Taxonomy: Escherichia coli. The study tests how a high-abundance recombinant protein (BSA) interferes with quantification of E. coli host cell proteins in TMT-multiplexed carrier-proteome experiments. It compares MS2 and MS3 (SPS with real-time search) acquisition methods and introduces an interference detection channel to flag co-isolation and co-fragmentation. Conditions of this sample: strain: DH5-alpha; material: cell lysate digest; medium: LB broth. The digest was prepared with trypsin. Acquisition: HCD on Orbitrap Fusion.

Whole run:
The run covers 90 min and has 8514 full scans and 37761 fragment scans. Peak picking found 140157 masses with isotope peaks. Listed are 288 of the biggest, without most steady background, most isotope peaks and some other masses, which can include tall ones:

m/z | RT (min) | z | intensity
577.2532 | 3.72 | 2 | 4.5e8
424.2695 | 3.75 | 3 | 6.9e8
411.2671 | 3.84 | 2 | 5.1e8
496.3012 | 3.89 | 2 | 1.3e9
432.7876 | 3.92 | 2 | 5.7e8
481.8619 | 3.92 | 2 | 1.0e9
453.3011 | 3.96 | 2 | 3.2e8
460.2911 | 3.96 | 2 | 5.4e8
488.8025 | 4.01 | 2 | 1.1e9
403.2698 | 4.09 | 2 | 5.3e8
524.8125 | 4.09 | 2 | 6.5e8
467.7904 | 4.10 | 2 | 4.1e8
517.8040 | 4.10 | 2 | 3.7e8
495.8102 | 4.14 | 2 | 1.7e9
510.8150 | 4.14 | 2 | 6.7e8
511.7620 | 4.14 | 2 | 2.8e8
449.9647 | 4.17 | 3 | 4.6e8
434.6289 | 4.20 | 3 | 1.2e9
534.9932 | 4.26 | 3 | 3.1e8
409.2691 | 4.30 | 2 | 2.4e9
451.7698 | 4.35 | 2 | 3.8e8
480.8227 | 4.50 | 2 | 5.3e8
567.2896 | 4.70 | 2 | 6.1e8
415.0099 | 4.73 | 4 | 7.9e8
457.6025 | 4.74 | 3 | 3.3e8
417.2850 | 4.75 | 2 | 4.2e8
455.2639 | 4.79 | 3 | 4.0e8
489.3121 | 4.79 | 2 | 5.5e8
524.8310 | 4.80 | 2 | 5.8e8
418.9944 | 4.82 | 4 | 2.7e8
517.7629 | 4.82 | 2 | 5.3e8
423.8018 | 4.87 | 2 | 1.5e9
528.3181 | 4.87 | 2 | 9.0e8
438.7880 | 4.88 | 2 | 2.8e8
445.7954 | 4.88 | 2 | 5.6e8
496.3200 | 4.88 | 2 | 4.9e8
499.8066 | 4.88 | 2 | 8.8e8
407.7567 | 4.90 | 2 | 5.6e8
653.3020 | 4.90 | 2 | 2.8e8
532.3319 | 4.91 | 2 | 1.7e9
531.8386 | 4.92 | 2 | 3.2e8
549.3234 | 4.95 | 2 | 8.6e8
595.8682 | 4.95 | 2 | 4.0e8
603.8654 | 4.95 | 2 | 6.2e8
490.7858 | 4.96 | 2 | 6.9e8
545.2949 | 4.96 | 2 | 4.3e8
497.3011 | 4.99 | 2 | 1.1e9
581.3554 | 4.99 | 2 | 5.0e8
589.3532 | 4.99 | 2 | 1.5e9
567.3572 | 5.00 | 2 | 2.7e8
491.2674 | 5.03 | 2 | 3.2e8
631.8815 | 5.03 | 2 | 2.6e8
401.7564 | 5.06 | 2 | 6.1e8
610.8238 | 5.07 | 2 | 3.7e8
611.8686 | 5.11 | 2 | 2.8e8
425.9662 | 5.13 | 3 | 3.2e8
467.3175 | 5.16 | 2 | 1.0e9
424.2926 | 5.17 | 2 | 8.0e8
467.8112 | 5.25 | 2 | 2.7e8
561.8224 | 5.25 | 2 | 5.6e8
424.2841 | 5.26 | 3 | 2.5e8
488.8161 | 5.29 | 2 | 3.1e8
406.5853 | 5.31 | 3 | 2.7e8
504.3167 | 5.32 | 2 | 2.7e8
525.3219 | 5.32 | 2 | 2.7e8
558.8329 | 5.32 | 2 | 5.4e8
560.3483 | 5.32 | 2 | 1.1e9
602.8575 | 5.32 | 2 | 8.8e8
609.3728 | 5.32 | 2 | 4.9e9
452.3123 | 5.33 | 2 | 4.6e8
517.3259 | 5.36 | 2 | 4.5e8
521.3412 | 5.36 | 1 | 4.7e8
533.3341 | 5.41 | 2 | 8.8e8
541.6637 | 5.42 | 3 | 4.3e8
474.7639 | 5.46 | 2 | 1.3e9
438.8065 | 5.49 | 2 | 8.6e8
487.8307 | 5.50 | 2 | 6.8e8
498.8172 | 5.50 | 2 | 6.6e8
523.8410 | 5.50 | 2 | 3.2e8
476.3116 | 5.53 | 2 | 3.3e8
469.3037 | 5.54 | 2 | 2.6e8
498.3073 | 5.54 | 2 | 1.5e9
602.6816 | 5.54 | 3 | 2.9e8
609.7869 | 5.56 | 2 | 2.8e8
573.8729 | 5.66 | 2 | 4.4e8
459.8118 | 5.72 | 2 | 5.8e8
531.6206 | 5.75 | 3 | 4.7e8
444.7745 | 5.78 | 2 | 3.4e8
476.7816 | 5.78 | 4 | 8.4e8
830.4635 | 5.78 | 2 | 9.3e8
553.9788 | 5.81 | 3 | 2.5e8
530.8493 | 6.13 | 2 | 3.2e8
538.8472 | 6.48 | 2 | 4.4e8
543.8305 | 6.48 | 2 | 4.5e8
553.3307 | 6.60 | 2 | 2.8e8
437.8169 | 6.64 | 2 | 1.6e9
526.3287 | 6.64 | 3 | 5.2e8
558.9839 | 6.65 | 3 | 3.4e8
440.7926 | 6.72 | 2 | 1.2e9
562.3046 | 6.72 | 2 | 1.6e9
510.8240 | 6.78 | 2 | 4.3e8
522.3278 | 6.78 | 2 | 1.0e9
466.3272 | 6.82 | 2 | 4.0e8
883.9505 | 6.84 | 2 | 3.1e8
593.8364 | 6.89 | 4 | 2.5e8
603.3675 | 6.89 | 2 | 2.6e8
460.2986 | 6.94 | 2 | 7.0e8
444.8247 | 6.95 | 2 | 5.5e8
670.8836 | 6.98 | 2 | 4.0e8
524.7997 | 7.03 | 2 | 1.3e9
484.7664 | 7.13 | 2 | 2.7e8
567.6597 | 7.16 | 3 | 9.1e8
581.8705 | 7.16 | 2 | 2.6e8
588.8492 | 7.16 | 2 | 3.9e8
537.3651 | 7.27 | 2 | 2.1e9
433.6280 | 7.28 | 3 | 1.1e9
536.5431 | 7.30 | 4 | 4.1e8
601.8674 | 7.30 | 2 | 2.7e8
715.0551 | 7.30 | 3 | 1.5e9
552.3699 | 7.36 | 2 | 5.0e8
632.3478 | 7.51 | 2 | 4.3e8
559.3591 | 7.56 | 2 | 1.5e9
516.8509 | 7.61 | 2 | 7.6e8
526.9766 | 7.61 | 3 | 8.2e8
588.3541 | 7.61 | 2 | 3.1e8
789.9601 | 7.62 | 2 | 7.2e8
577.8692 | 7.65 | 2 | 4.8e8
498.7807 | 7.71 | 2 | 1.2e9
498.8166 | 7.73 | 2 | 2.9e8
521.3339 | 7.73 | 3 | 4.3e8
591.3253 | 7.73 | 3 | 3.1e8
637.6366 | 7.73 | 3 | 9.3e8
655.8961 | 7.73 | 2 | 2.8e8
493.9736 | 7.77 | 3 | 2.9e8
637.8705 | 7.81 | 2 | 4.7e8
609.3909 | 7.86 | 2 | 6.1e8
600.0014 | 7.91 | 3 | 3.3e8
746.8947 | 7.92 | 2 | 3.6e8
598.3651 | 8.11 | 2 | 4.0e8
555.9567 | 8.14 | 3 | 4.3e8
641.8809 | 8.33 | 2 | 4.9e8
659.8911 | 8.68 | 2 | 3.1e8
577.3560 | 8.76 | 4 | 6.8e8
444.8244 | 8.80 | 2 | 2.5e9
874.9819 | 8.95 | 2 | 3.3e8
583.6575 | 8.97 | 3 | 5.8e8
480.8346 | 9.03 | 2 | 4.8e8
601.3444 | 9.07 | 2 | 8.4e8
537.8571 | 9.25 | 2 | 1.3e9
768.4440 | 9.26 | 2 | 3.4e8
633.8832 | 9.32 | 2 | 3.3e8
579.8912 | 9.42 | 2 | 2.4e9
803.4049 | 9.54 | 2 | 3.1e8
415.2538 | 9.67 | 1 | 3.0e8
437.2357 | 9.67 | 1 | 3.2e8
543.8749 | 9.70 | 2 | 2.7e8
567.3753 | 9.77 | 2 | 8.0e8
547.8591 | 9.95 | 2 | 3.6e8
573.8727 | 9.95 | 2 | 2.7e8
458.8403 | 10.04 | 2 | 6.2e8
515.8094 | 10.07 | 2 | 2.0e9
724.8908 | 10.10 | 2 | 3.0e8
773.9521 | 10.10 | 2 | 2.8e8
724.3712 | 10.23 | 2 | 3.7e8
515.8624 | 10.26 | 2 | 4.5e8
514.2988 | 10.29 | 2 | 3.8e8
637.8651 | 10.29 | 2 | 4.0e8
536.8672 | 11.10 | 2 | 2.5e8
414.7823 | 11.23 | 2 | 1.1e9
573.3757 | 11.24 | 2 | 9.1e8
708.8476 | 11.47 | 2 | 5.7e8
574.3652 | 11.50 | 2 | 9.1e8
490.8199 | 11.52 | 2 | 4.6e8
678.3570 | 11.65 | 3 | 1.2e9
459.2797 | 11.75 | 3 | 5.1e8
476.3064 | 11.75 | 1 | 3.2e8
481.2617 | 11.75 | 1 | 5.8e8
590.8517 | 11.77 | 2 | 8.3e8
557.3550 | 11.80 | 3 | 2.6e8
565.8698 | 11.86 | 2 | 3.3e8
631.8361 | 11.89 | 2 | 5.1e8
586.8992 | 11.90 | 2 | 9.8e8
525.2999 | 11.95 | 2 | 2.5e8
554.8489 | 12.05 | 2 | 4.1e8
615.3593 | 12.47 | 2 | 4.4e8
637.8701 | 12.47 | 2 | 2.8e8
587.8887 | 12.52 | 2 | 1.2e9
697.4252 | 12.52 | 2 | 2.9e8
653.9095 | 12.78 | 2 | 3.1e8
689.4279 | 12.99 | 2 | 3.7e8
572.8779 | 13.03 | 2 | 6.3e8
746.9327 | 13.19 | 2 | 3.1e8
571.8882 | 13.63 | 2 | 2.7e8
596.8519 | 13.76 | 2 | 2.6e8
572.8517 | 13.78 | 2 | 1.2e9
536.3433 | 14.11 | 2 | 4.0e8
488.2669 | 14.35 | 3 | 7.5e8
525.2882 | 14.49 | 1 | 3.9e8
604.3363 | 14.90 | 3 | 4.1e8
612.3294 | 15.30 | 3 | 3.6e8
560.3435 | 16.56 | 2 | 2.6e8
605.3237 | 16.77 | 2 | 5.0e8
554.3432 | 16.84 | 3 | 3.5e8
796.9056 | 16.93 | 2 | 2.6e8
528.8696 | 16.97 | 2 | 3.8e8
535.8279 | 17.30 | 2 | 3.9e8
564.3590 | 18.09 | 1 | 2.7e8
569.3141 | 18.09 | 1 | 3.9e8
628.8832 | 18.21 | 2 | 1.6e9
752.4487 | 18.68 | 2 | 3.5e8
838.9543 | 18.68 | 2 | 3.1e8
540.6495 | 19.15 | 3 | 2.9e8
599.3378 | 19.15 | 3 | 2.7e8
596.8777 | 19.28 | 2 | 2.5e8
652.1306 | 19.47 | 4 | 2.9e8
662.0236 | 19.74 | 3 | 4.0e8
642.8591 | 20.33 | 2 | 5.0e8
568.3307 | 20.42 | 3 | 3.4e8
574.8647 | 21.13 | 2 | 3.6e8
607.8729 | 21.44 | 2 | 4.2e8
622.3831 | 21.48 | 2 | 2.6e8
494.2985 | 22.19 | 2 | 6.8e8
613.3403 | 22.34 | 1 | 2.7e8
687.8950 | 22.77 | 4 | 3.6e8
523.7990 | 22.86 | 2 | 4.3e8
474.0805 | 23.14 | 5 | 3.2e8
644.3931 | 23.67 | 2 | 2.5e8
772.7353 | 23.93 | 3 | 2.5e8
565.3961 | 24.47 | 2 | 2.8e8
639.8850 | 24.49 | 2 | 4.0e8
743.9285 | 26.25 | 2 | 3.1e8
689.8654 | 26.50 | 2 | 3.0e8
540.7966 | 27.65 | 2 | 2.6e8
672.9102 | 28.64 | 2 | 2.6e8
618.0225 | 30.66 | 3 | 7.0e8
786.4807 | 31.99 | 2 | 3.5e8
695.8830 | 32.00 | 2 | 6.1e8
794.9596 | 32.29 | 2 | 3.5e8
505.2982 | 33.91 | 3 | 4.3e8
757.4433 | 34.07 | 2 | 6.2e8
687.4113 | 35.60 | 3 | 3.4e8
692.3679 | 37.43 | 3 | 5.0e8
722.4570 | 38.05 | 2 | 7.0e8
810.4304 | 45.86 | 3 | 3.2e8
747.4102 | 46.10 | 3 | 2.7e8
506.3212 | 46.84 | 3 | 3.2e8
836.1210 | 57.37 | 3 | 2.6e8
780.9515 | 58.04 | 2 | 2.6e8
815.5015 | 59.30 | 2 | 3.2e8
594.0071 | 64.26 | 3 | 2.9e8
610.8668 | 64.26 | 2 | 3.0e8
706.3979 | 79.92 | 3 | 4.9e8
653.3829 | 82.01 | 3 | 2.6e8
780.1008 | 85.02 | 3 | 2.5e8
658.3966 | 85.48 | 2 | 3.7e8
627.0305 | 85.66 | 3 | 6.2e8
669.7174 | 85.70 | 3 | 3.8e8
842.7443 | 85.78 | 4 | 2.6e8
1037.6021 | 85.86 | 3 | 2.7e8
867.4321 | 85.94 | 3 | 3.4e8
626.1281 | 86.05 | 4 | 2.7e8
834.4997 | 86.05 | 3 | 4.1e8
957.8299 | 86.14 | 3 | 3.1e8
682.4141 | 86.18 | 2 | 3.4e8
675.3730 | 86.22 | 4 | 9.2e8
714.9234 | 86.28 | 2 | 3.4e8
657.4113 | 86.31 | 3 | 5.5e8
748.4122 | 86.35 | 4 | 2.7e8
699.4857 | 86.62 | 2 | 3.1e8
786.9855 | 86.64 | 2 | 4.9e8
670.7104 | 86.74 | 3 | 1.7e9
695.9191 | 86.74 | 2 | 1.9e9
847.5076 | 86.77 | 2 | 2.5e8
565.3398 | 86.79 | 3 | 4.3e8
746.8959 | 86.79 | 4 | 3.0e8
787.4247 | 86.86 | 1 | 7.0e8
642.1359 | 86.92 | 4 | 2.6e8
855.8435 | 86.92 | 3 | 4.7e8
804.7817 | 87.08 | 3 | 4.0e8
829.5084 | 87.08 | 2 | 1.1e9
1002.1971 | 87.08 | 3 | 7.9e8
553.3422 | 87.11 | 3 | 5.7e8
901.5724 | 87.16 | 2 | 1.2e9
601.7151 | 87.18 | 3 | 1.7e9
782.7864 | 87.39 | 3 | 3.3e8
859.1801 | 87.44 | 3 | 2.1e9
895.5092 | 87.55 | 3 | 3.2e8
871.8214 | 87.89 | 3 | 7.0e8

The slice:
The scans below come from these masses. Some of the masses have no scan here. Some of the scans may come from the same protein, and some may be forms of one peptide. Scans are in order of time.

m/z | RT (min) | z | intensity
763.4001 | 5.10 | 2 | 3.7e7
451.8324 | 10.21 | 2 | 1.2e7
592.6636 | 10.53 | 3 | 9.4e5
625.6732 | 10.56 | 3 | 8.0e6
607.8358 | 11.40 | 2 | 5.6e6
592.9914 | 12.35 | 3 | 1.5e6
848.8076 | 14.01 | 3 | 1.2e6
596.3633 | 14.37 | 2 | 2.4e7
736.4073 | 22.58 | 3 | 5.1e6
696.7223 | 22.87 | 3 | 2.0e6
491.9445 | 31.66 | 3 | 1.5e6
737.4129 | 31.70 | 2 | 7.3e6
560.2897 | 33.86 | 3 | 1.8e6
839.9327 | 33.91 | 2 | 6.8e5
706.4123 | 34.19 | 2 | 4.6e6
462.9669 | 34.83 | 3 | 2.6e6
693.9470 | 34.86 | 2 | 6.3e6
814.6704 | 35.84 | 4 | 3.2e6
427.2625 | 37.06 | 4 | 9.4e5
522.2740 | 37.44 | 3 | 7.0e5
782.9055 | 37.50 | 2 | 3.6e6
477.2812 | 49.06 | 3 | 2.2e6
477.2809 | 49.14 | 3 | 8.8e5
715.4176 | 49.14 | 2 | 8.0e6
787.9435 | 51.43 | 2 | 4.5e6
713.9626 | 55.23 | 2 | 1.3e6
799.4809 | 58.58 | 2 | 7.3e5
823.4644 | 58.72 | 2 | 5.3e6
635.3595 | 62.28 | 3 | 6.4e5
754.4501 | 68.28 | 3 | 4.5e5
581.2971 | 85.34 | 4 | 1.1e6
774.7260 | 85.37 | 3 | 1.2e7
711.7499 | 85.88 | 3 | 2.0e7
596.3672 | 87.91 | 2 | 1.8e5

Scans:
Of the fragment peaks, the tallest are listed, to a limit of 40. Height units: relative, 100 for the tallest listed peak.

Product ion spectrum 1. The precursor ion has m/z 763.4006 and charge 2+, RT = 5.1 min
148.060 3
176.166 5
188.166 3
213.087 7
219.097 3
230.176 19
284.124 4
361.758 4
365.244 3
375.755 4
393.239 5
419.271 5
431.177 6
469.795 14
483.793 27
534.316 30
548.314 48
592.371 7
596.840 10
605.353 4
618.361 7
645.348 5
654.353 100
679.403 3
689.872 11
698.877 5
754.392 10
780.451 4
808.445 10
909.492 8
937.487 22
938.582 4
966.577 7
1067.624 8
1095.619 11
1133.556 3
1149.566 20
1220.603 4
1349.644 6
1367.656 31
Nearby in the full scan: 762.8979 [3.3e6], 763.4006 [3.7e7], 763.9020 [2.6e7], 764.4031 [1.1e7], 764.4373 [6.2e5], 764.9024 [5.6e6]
Proposed sequence: (tmt)-YK(tmt)SEEPDAE (firm, 99%)
Annotated peaks: 148.06 is y1 | 219.10 is y2 | 431.18 is y4 | 1133.56 is y8 | 393.24 is b1 | 966.58 is b4 | 483.79 is b4²⁺ | 1095.62 is b5 | 548.31 is b5²⁺ | 596.84 is b6²⁺ | 654.35 is b7²⁺ | 689.87 is b8²⁺ | 645.35 is b7-H2O²⁺ | 365.24 is a1 | 938.58 is a4 | 1067.62 is a5 | 754.39 is prec-H2O²⁺ | 213.09 is int(PD)

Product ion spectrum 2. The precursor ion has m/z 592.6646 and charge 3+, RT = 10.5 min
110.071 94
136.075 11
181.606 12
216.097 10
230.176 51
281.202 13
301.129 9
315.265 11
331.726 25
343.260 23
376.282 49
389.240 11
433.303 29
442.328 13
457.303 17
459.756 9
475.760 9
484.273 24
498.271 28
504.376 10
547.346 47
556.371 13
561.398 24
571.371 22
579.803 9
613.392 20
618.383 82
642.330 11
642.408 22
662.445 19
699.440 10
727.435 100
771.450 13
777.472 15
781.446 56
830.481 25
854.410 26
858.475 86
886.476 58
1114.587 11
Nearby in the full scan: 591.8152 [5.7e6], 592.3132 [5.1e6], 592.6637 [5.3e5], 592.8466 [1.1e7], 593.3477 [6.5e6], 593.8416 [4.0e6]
Proposed sequence: (tmt)-INVGNMHYANGK(tmt) (firm, 99%)
Annotated peaks: 376.28 is y1 | 433.30 is y2 | 547.35 is y3 | 618.38 is y4 | 781.45 is y5 | 459.76 is y6²⁺ | 343.26 is b1 | 457.30 is b2 | 556.37 is b3 | 613.39 is b4 | 727.44 is b5 | 858.48 is b6 | 498.27 is b7²⁺ | 579.80 is b8²⁺ | 315.27 is a1 | 699.44 is a5 | 830.48 is a6 | 110.07 is immonium H | 136.08 is immonium Y

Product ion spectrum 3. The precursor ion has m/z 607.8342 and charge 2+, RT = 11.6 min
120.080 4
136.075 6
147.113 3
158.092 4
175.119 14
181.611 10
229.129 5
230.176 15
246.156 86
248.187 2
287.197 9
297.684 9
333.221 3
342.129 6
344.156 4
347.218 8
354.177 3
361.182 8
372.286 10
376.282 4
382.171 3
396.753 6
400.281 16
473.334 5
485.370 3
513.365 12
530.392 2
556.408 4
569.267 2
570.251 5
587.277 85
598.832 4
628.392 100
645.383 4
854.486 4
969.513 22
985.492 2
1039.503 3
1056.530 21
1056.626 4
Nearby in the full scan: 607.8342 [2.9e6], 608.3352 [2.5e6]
Proposed sequence: (tmt)-GILDPEDAR (firm, 99%)
Annotated peaks: 175.12 is y1 | 246.16 is y2 | 361.18 is y3 | 587.28 is y5 | 287.20 is b1 | 400.28 is b2 | 513.37 is b3 | 628.39 is b4 | 854.49 is b6 | 969.51 is b7 | 158.09 is y1-NH3 | 229.13 is y2-NH3 | 344.16 is y3-NH3 | 569.27 is y5-H2O | 570.25 is y5-NH3 | 372.29 is a2 | 485.37 is a3 | 598.83 is prec-H2O²⁺ | 342.13 is int(DPE)

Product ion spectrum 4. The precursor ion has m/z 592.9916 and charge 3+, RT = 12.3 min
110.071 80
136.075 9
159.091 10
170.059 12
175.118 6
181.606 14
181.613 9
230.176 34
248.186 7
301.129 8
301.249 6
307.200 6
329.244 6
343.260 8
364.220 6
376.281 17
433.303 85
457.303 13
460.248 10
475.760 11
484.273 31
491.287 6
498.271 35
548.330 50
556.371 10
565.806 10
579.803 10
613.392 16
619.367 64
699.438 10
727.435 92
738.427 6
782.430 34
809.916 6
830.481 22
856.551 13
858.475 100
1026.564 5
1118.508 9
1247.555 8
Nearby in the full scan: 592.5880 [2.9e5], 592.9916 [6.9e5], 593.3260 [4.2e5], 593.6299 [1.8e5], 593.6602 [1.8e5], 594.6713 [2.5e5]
Against scan 2, the neutral mass is about 0.98 Da heavier. Recurring here: scan 2's b3, b4, b5, b6, b7²⁺, b8²⁺, y1 and y2. Shifted by that mass, divided by the ion's charge: scan 2's y3 to 548.33, y4 to 619.37, y5 to 782.43, y6²⁺ to 460.25.
Proposed sequence: (tmt)-INVGNMHYAN(deam)GK(tmt) (firm, 99%)
Annotated peaks: 376.28 is y1 | 433.30 is y2 | 548.33 is y3 | 619.37 is y4 | 782.43 is y5 | 460.25 is y6²⁺ | 343.26 is b1 | 457.30 is b2 | 556.37 is b3 | 613.39 is b4 | 727.44 is b5 | 858.48 is b6 | 498.27 is b7²⁺ | 579.80 is b8²⁺ | 699.44 is a5 | 830.48 is a6 | 110.07 is immonium H | 136.08 is immonium Y

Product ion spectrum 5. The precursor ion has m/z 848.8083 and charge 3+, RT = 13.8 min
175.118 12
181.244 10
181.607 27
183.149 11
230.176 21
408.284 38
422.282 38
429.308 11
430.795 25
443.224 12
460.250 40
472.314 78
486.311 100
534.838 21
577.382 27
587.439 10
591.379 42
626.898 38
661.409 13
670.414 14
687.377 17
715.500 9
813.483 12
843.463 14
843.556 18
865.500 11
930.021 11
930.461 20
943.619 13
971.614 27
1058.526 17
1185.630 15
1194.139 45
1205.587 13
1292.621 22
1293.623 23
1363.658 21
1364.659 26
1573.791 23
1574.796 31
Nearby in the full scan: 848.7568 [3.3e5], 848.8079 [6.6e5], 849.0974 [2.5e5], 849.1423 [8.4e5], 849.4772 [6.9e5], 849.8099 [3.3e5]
Proposed sequence: (tmt)-K(tmt)QQQPLASFQNEVQPSTR (firm, 99%)
Annotated peaks: 175.12 is y1 | 460.25 is y4 | 687.38 is y6 | 930.46 is y8 | 1058.53 is y9 | 1205.59 is y10 | 1292.62 is y11 | 1363.66 is y12 | 1573.79 is y14 | 587.44 is b1 | 715.50 is b2 | 843.56 is b3 | 422.28 is b3²⁺ | 971.61 is b4 | 486.31 is b4²⁺ | 534.84 is b5²⁺ | 591.38 is b6²⁺ | 626.90 is b7²⁺ | 670.41 is b8²⁺ | 1185.63 is b17²⁺ | 443.22 is y4-NH3 | 661.41 is b8-H2O²⁺ | 943.62 is a4 | 1293.62 is y11 M+1 | 1364.66 is y12 M+1 | 1574.80 is y14 M+1

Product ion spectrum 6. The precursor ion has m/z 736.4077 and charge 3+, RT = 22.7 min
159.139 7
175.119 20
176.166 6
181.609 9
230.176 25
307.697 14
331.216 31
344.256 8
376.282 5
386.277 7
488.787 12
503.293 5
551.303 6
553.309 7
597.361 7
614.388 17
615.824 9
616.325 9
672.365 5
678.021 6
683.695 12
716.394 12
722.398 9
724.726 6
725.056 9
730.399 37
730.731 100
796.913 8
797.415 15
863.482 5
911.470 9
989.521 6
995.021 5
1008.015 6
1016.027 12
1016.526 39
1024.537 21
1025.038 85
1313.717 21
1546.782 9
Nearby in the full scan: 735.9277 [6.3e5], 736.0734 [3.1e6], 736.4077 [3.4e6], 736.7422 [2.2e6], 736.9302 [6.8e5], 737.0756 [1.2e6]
Proposed sequence: (tmt)-RLDMLNEELSDK(tmt)ER at M+1 (good, 90%)
Annotated peaks: 175.12 is y1 | 331.22 is y3²⁺ | 863.48 is y5 | 488.79 is y6²⁺ | 553.31 is y7²⁺ | 796.91 is y11²⁺ | 386.28 is b1 | 614.39 is b3 | 307.70 is b3²⁺ | 551.30 is b7²⁺ | 615.82 is b8²⁺ | 672.37 is b9²⁺ | 722.40 is y10-H2O²⁺ | 597.36 is b3-NH3 | 730.40 is prec-NH3³⁺ | 616.33 is b8²⁺ M+1 | 730.73 is prec-NH3³⁺ M+1 | 797.42 is y11²⁺ M+1

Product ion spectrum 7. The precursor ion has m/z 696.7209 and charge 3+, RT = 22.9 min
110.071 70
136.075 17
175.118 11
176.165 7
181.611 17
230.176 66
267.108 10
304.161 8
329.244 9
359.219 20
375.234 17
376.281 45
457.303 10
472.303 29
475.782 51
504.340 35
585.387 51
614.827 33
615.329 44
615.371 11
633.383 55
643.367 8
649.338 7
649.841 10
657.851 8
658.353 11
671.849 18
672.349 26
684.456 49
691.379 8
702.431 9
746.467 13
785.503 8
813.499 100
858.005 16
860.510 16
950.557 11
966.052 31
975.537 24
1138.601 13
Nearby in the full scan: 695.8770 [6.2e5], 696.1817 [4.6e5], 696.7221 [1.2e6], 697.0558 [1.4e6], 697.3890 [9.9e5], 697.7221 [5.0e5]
Proposed sequence: (tmt)-EILVEHYDNIEQK(tmt) (firm, 99%)
Annotated peaks: 376.28 is y1 | 504.34 is y2 | 633.38 is y3 | 746.47 is y4 | 860.51 is y5 | 975.54 is y6 | 1138.60 is y7 | 359.22 is b1 | 472.30 is b2 | 585.39 is b3 | 684.46 is b4 | 813.50 is b5 | 950.56 is b6 | 475.78 is b6²⁺ | 614.83 is b8²⁺ | 671.85 is b9²⁺ | 615.37 is y3-H2O | 785.50 is a5 | 110.07 is immonium H | 136.08 is immonium Y | 615.33 is b8²⁺ M+1 | 672.35 is b9²⁺ M+1

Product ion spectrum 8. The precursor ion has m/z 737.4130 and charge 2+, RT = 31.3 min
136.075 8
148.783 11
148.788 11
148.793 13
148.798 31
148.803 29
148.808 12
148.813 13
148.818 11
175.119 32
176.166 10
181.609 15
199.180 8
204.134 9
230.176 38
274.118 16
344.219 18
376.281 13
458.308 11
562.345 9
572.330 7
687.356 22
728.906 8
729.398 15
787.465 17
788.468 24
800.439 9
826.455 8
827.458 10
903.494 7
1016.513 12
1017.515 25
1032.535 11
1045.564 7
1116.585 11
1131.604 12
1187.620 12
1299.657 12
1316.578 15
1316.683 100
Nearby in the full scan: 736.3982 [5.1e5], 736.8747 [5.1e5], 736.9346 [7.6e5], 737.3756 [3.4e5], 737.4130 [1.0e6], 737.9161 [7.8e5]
Proposed sequence: (tmt)-NVEDLSEVALR (firm, 99%)
Annotated peaks: 175.12 is y1 | 458.31 is y4 | 787.47 is y7 | 344.22 is b1 | 572.33 is b3 | 687.36 is b4 | 800.44 is b5 | 1016.51 is b7 | 728.91 is prec-NH3²⁺

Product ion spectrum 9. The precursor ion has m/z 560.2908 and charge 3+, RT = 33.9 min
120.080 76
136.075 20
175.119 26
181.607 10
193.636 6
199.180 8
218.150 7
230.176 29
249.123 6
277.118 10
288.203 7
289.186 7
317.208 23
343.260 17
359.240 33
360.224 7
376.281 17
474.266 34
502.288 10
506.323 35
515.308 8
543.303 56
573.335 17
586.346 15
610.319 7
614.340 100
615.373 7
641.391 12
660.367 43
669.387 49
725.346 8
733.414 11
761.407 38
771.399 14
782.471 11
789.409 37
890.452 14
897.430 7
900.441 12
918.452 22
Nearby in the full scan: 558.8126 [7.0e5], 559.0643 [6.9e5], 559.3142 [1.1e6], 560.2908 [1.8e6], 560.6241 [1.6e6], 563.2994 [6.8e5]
Proposed sequence: (tmt)-SPEAFEESVDAIR (firm, 99%)
Annotated peaks: 175.12 is y1 | 288.20 is y2 | 359.24 is y3 | 474.27 is y4 | 573.34 is y5 | 660.37 is y6 | 789.41 is y7 | 918.45 is y8 | 614.34 is b4 | 761.41 is b5 | 890.45 is b6 | 771.40 is y7-H2O | 900.44 is y8-H2O | 249.12 is int(FE-CO) | 277.12 is int(FE) | 120.08 is immonium F

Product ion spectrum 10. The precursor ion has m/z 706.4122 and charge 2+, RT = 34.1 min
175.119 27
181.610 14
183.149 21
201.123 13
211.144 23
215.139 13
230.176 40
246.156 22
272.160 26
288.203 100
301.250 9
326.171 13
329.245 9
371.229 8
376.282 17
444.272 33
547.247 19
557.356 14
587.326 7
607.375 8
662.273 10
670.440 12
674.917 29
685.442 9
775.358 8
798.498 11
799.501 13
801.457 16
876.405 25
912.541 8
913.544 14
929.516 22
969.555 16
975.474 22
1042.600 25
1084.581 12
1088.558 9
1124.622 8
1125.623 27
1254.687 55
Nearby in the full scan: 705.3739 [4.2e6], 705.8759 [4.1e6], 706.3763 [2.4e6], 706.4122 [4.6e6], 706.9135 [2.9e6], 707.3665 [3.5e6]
Proposed sequence: (tmt)-VDILQNPDIR (firm, 99%)
Annotated peaks: 175.12 is y1 | 288.20 is y2 | 329.25 is b1 | 444.27 is b2 | 557.36 is b3 | 670.44 is b4 | 798.50 is b5 | 912.54 is b6 | 1124.62 is b8 | 301.25 is a1 | 326.17 is int(PDI)

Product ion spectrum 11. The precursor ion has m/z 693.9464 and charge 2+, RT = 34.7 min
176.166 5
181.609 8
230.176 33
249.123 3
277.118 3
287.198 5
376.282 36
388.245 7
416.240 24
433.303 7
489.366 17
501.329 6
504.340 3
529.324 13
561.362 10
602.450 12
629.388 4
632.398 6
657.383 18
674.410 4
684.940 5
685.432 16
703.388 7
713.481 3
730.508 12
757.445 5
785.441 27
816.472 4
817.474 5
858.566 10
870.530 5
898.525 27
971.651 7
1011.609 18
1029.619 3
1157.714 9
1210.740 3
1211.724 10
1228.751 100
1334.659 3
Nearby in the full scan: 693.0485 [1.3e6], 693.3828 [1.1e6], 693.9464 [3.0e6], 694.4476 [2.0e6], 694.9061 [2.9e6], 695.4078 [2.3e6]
Proposed sequence: (tmt)-GELQQLIK(tmt) (firm, 99%)
Annotated peaks: 376.28 is y1 | 489.37 is y2 | 602.45 is y3 | 730.51 is y4 | 858.57 is y5 | 971.65 is y6 | 287.20 is b1 | 416.24 is b2 | 529.32 is b3 | 657.38 is b4 | 785.44 is b5 | 898.53 is b6 | 1011.61 is b7 | 713.48 is y4-NH3 | 388.25 is a2 | 501.33 is a3 | 629.39 is a4 | 757.45 is a5 | 870.53 is a6 | 684.94 is prec-H2O²⁺ | 685.43 is prec-NH3²⁺

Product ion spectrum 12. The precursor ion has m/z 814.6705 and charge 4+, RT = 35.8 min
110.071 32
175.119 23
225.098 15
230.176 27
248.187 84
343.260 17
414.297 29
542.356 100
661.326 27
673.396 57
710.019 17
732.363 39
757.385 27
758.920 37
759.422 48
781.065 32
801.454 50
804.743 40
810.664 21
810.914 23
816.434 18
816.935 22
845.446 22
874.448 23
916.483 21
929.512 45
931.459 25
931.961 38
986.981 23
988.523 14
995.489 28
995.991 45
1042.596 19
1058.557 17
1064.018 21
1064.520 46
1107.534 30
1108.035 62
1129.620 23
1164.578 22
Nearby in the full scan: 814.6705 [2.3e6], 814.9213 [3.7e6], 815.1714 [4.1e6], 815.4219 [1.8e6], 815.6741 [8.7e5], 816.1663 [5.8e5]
Proposed sequence: (tmt)-IC(cam)SLPLFPDMTTADADHVITALQQLAGQ (tentative, 60%) / anything else (tentative, 40%)
Annotated peaks: 929.51 is y9 | 1042.60 is y10 | 343.26 is b1 | 1107.53 is b18²⁺ | 816.94 is y16-H2O²⁺ | 110.07 is immonium H | 1108.04 is b18²⁺ M+1

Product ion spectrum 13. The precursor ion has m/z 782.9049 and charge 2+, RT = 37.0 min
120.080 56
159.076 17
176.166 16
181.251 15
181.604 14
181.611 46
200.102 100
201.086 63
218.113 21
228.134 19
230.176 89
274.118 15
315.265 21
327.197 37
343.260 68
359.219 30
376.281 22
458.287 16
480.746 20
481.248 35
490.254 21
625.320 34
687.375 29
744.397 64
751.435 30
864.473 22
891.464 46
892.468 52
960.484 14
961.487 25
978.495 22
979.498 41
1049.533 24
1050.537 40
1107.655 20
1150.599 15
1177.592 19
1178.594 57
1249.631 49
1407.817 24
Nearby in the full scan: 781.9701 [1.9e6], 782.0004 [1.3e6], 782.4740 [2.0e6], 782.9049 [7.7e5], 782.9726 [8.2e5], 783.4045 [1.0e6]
Proposed sequence: (tmt)-LPSC(cam)GFSAQAVQA (firm, 99%)
Annotated peaks: 218.11 is y2 | 343.26 is b1 | 687.38 is b4 | 744.40 is b5 | 891.46 is b6 | 978.50 is b7 | 1049.53 is b8 | 1177.59 is b9 | 200.10 is y2-H2O | 201.09 is y2-NH3 | 960.48 is b7-H2O | 315.27 is a1 | 120.08 is immonium F | 892.47 is b6 M+1

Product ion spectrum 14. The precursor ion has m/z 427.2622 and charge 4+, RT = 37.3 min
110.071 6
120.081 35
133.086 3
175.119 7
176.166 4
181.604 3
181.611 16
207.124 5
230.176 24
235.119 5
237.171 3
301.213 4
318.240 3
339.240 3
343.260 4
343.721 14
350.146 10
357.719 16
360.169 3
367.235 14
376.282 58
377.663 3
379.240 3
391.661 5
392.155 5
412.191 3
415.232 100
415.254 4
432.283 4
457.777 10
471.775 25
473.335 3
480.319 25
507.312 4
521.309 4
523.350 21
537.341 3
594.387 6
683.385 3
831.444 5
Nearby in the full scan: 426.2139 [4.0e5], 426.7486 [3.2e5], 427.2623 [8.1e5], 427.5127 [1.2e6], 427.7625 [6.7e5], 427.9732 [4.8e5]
Proposed sequence: (tmt)-HLPHDLVAAFK(tmt) (firm, 99%)
Annotated peaks: 376.28 is y1 | 523.35 is y2 | 594.39 is y3 | 367.24 is b1 | 480.32 is b2 | 357.72 is b4²⁺ | 415.23 is b5²⁺ | 471.78 is b6²⁺ | 521.31 is b7²⁺ | 339.24 is a1 | 110.07 is immonium H | 120.08 is immonium F

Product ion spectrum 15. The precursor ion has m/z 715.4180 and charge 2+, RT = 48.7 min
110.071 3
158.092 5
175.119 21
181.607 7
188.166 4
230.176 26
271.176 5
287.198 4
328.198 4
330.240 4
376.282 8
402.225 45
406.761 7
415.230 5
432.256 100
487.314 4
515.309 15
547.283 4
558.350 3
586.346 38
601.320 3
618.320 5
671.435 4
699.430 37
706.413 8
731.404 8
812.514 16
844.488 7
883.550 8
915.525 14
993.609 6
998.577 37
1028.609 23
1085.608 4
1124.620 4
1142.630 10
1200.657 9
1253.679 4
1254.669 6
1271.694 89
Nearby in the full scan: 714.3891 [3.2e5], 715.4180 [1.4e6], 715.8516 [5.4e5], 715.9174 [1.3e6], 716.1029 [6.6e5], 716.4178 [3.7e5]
Proposed sequence: (tmt)-GDIAILADSGIR (firm, 99%)
Annotated peaks: 175.12 is y1 | 432.26 is y4 | 547.28 is y5 | 618.32 is y6 | 731.40 is y7 | 844.49 is y8 | 915.53 is y9 | 1028.61 is y10 | 402.23 is b2 | 515.31 is b3 | 586.35 is b4 | 699.43 is b5 | 812.51 is b6 | 883.55 is b7 | 998.58 is b8 | 1085.61 is b9 | 1142.63 is b10 | 158.09 is y1-NH3 | 271.18 is y2-NH3 | 328.20 is y3-NH3 | 415.23 is y4-NH3 | 1124.62 is b10-H2O | 487.31 is a3 | 558.35 is a4 | 671.44 is a5 | 706.41 is prec-H2O²⁺

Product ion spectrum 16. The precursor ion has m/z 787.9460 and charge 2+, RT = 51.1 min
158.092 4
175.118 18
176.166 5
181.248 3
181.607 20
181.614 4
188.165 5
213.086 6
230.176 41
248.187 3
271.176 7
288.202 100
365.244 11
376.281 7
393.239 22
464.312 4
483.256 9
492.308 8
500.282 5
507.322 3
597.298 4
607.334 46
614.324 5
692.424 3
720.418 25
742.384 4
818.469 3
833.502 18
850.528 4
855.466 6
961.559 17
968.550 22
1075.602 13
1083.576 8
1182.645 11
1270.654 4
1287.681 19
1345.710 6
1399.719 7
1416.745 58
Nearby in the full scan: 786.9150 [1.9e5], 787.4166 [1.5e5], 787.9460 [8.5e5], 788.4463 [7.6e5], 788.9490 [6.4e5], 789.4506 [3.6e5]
Against scan 10, this peptide measures about 163.07 Da heavier. Shared peaks include scan 10's y1 and y2. Moved by the same mass: scan 10's b1 to 492.31 (b2 here), b2 to 607.33 (b3 here), b3 to 720.42 (b4 here), b4 to 833.50 (b5 here), b5 to 961.56 (b6 here).
Proposed sequence: (tmt)-YVDILQNPDIR (firm, 99%)
Annotated peaks: 175.12 is y1 | 288.20 is y2 | 500.28 is y4 | 614.32 is y5 | 742.38 is y6 | 855.47 is y7 | 968.55 is y8 | 1083.58 is y9 | 1182.65 is y10 | 393.24 is b1 | 492.31 is b2 | 607.33 is b3 | 720.42 is b4 | 833.50 is b5 | 961.56 is b6 | 1075.60 is b7 | 1287.68 is b9 | 158.09 is y1-NH3 | 271.18 is y2-NH3 | 483.26 is y4-NH3 | 597.30 is y5-NH3 | 1270.65 is b9-NH3 | 365.24 is a1 | 464.31 is a2 | 213.09 is int(PD)

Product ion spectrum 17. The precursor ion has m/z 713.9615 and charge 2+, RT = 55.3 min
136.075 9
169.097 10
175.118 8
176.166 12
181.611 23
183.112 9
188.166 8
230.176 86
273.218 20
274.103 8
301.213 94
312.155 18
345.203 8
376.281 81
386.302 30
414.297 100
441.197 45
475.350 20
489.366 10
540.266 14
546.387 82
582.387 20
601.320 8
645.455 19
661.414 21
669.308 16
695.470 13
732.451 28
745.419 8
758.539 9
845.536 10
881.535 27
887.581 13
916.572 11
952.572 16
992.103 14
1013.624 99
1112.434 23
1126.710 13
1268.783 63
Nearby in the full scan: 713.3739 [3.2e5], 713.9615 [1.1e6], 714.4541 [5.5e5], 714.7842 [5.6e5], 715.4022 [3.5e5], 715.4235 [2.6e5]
Proposed sequence: (tmt)-ALPAIADAVK(tmt) (firm, 99%)
Annotated peaks: 376.28 is y1 | 475.35 is y2 | 546.39 is y3 | 661.41 is y4 | 732.45 is y5 | 845.54 is y6 | 916.57 is y7 | 1013.62 is y8 | 1126.71 is y9 | 301.21 is b1 | 414.30 is b2 | 582.39 is b4 | 695.47 is b5 | 881.54 is b7 | 952.57 is b8 | 273.22 is a1 | 386.30 is a2 | 169.10 is int(PA)

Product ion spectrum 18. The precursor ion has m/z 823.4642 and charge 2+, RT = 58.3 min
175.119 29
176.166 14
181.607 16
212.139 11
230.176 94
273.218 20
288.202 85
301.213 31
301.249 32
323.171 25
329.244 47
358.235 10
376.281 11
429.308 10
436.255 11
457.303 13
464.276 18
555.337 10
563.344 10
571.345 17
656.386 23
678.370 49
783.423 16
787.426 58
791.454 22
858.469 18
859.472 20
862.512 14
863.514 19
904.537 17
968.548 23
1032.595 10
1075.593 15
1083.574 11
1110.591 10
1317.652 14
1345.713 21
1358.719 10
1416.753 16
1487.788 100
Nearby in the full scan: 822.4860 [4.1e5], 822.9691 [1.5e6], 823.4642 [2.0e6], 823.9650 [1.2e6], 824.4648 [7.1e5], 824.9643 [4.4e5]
Relative to scan 16, this peptide measures about 71.04 Da heavier. Shared peaks include that scan's y1, y2, y8 and y9. Moved by the same mass: scan 16's b1 to 464.28 (b2 here), b2 to 563.34 (b3 here), b3 to 678.37 (b4 here), b4 to 791.45 (b5 here), b5 to 904.54 (b6 here).
Proposed sequence: (tmt)-AYVDILQNPDIR (firm, 99%)
Annotated peaks: 175.12 is y1 | 288.20 is y2 | 968.55 is y8 | 1083.57 is y9 | 1345.71 is y11 | 301.21 is b1 | 464.28 is b2 | 563.34 is b3 | 678.37 is b4 | 791.45 is b5 | 904.54 is b6 | 1032.60 is b7 | 1358.72 is b10

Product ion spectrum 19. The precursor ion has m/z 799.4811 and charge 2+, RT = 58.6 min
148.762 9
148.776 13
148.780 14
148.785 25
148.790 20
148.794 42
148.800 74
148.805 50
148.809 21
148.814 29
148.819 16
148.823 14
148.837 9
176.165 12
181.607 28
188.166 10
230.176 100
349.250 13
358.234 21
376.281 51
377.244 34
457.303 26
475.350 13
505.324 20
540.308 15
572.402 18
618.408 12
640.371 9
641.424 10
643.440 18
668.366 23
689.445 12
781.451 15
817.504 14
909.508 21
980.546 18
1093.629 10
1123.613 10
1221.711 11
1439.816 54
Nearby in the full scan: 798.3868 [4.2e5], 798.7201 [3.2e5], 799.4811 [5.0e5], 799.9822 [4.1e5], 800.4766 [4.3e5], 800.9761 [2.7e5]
Proposed sequence: (tmt)-FYQLQAIEK(tmt) (firm, 99%)
Annotated peaks: 376.28 is y1 | 505.32 is y2 | 618.41 is y3 | 689.45 is y4 | 817.50 is y5 | 1221.71 is y8 | 377.24 is b1 | 540.31 is b2 | 668.37 is b3 | 781.45 is b4 | 909.51 is b5 | 980.55 is b6 | 1093.63 is b7 | 349.25 is a1 | 640.37 is a3

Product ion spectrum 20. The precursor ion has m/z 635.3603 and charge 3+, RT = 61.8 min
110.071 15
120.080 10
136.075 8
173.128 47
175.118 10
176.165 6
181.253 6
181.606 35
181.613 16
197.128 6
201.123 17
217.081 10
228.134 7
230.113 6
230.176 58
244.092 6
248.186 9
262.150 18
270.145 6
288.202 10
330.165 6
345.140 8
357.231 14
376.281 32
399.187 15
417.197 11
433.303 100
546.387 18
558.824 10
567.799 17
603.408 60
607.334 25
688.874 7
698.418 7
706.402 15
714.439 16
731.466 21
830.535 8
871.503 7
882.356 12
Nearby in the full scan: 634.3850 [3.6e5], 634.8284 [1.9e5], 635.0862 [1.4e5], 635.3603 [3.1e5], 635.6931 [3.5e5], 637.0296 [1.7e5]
Proposed sequence: SISEITQDSLVQGLGK(tmt) (firm, 99%)
Annotated peaks: 376.28 is y1 | 433.30 is y2 | 546.39 is y3 | 603.41 is y4 | 731.47 is y5 | 830.54 is y6 | 201.12 is b2 | 417.20 is b4 | 714.44 is y5-NH3 | 270.15 is b3-H2O | 399.19 is b4-H2O | 173.13 is a2 | 217.08 is int(SE)

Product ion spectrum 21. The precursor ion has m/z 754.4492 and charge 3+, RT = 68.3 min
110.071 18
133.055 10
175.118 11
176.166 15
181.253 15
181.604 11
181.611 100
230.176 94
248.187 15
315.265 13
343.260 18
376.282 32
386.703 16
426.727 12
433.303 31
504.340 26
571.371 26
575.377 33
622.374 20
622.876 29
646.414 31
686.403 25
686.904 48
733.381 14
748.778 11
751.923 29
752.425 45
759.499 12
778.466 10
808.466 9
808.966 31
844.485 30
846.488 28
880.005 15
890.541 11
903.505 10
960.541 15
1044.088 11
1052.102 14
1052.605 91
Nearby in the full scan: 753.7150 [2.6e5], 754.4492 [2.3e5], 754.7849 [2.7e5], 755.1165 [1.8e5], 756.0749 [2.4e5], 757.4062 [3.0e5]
Proposed sequence: (tmt)-ILDK(tmt)EGEQMLAAAGK(tmt) (firm, 99%)
Annotated peaks: 376.28 is y1 | 433.30 is y2 | 504.34 is y3 | 575.38 is y4 | 646.41 is y5 | 759.50 is y6 | 890.54 is y7 | 903.51 is y13²⁺ | 343.26 is b1 | 571.37 is b3 | 622.37 is b7²⁺ | 686.40 is b8²⁺ | 751.92 is b9²⁺ | 808.47 is b10²⁺ | 315.27 is a1 | 748.78 is prec-NH3³⁺ | 622.88 is b7²⁺ M+1 | 752.43 is b9²⁺ M+1

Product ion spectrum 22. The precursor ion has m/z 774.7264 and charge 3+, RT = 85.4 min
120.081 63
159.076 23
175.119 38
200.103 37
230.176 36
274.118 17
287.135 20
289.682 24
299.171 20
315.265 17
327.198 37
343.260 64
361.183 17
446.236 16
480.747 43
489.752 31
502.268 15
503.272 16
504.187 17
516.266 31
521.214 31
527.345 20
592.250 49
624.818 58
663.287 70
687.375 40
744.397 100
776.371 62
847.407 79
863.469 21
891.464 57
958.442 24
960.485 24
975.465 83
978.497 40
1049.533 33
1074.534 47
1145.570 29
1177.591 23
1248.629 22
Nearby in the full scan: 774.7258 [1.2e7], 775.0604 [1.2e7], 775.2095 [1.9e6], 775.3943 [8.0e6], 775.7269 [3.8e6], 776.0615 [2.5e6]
Against scan 13, the neutral mass is about 757.36 Da heavier. Recurring here: that scan's b1, b4, b5, b6, b7, b8 and b9. Moved by the same mass: that scan's y2 to 975.47 (y9 here).
Proposed sequence: (tmt)-LPSC(cam)GFSAQAVQALAAC(cam)GER (firm, 99%)
Annotated peaks: 175.12 is y1 | 361.18 is y3 | 521.21 is y4 | 592.25 is y5 | 663.29 is y6 | 776.37 is y7 | 847.41 is y8 | 975.47 is y9 | 1074.53 is y10 | 1145.57 is y11 | 343.26 is b1 | 527.35 is b3 | 687.38 is b4 | 744.40 is b5 | 891.46 is b6 | 978.50 is b7 | 1049.53 is b8 | 1177.59 is b9 | 1248.63 is b10 | 287.14 is y2-NH3 | 504.19 is y4-NH3 | 958.44 is y9-NH3 | 960.49 is b7-H2O | 315.27 is a1 | 863.47 is a6 | 159.08 is int(SA) | 200.10 is int(AQ) | 299.17 is int(QAV) | 120.08 is immonium F

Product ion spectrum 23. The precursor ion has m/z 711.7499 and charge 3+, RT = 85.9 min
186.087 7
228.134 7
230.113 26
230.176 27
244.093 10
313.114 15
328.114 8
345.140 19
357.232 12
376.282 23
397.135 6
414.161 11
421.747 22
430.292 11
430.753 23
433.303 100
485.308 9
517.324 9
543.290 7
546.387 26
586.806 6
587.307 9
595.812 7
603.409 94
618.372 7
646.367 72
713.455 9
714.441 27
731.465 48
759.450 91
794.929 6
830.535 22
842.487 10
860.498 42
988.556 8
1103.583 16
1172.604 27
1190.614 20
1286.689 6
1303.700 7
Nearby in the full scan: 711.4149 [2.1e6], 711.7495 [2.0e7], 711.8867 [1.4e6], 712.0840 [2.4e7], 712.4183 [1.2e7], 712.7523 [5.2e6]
Relative to scan 20, the neutral mass is about 229.17 Da heavier. Recurring here: that scan's y1, y2, y3, y4, y5 and y6. Shifted by that mass: that scan's b2 to 430.29, b4 to 646.37.
Proposed sequence: (tmt)-SISEITQDSLVQGLGK(tmt) (firm, 99%)
Annotated peaks: 376.28 is y1 | 433.30 is y2 | 546.39 is y3 | 603.41 is y4 | 731.47 is y5 | 830.54 is y6 | 430.29 is b2 | 517.32 is b3 | 646.37 is b4 | 759.45 is b5 | 860.50 is b6 | 988.56 is b7 | 1103.58 is b8 | 1190.61 is b9 | 1303.70 is b10 | 714.44 is y5-NH3 | 842.49 is b6-H2O | 1172.60 is b9-H2O | 1286.69 is b10-NH3 | 618.37 is a4 | 186.09 is int(QG) | 228.13 is int(VQ) | 230.11 is int(TQ) | 244.09 is int(QD) | 345.14 is int(TQD)

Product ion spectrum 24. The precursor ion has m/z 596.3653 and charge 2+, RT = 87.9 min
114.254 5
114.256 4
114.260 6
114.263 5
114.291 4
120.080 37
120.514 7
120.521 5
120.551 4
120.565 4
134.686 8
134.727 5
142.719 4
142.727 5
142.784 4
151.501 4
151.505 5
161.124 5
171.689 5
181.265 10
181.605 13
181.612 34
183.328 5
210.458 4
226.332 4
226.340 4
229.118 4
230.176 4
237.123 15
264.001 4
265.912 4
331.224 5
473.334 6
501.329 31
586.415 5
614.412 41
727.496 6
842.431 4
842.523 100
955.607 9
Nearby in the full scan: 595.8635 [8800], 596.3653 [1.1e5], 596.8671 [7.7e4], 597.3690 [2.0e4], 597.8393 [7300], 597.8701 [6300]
Proposed sequence: (tmt)-TGLILDIFA (firm, 99%)
Annotated peaks: 237.12 is y2 | 331.22 is b1 | 501.33 is b3 | 614.41 is b4 | 727.50 is b5 | 842.52 is b6 | 955.61 is b7 | 473.33 is a3 | 586.42 is a4 | 229.12 is int(LD) | 120.08 is immonium F

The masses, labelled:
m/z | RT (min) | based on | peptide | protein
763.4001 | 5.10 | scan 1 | (tmt)-YK(tmt)SEEPDAE | grxD
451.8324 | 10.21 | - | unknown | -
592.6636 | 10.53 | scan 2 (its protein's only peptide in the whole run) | (tmt)-INVGNMHYANGK(tmt) | agaV (rests on one peptide)
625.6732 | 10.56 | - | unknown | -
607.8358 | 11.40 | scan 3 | (tmt)-GILDPEDAR | lldD
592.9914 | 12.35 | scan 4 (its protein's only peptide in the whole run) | (tmt)-INVGNMHYAN(deam)GK(tmt) | agaV (rests on one peptide)
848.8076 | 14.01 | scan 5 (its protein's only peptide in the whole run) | (tmt)-K(tmt)QQQPLASFQNEVQPSTR | trpC (rests on one peptide)
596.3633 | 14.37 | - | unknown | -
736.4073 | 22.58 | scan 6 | (tmt)-RLDMLNEELSDK(tmt)ER at M+1 | clpB
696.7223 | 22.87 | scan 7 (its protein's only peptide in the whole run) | (tmt)-EILVEHYDNIEQK(tmt) | proP (rests on one peptide)
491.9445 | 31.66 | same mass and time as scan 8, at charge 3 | (tmt)-NVEDLSEVALR | lldD
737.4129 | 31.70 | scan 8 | (tmt)-NVEDLSEVALR | lldD
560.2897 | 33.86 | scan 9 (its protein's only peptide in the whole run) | (tmt)-SPEAFEESVDAIR | yecA (rests on one peptide)
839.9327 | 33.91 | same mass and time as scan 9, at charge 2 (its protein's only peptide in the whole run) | (tmt)-SPEAFEESVDAIR | yecA (rests on one peptide)
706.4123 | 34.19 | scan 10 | (tmt)-VDILQNPDIR | grxD
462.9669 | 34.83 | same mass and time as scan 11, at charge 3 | (tmt)-GELQQLIK(tmt) | grxD
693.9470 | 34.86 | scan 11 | (tmt)-GELQQLIK(tmt) | grxD
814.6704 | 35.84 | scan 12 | (tmt)-IC(cam)SLPLFPDMTTADADHVITALQQLAGQ (uncertain) | arnB, if the peptide is right
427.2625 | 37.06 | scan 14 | (tmt)-HLPHDLVAAFK(tmt) | hflX
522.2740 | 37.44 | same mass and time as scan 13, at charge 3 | (tmt)-LPSC(cam)GFSAQAVQA | grxD
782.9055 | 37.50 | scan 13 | (tmt)-LPSC(cam)GFSAQAVQA | grxD
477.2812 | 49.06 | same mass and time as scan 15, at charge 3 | (tmt)-GDIAILADSGIR | lldD
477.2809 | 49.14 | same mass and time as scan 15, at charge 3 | (tmt)-GDIAILADSGIR | lldD
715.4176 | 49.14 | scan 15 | (tmt)-GDIAILADSGIR | lldD
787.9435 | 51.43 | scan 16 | (tmt)-YVDILQNPDIR | grxD
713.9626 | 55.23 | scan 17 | (tmt)-ALPAIADAVK(tmt) | lldD
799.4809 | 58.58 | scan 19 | (tmt)-FYQLQAIEK(tmt) | hflX
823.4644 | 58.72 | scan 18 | (tmt)-AYVDILQNPDIR | grxD
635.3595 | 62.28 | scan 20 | SISEITQDSLVQGLGK(tmt) | lldD
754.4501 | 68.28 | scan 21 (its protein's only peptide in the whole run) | (tmt)-ILDK(tmt)EGEQMLAAAGK(tmt) | rlmH (rests on one peptide)
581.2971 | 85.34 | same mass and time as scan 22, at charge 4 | (tmt)-LPSC(cam)GFSAQAVQALAAC(cam)GER | grxD
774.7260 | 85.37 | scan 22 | (tmt)-LPSC(cam)GFSAQAVQALAAC(cam)GER | grxD
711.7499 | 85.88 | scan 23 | (tmt)-SISEITQDSLVQGLGK(tmt) | lldD
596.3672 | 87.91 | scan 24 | (tmt)-TGLILDIFA | hflX

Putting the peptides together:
- Scans 1, 10, 11, 13, 16, 18 and 22: 7 peptides of Glutaredoxin 4 (grxD, P0AC71). These scans cover residues 27-46, 48-59, 94-101 and 107-115 of its 115 residues.
- Scans 3, 8, 15, 17, 20 and 23: 5 peptides of L-lactate dehydrogenase (lldD, P33232). These scans cover residues 38-48, 252-260, 289-310 and 366-381 of its 396 residues.
- Scans 14, 19 and 24: 3 peptides of GTPase HflX (hflX, P25519). These scans cover residues 104-112, 258-268 and 383-391 of its 426 residues.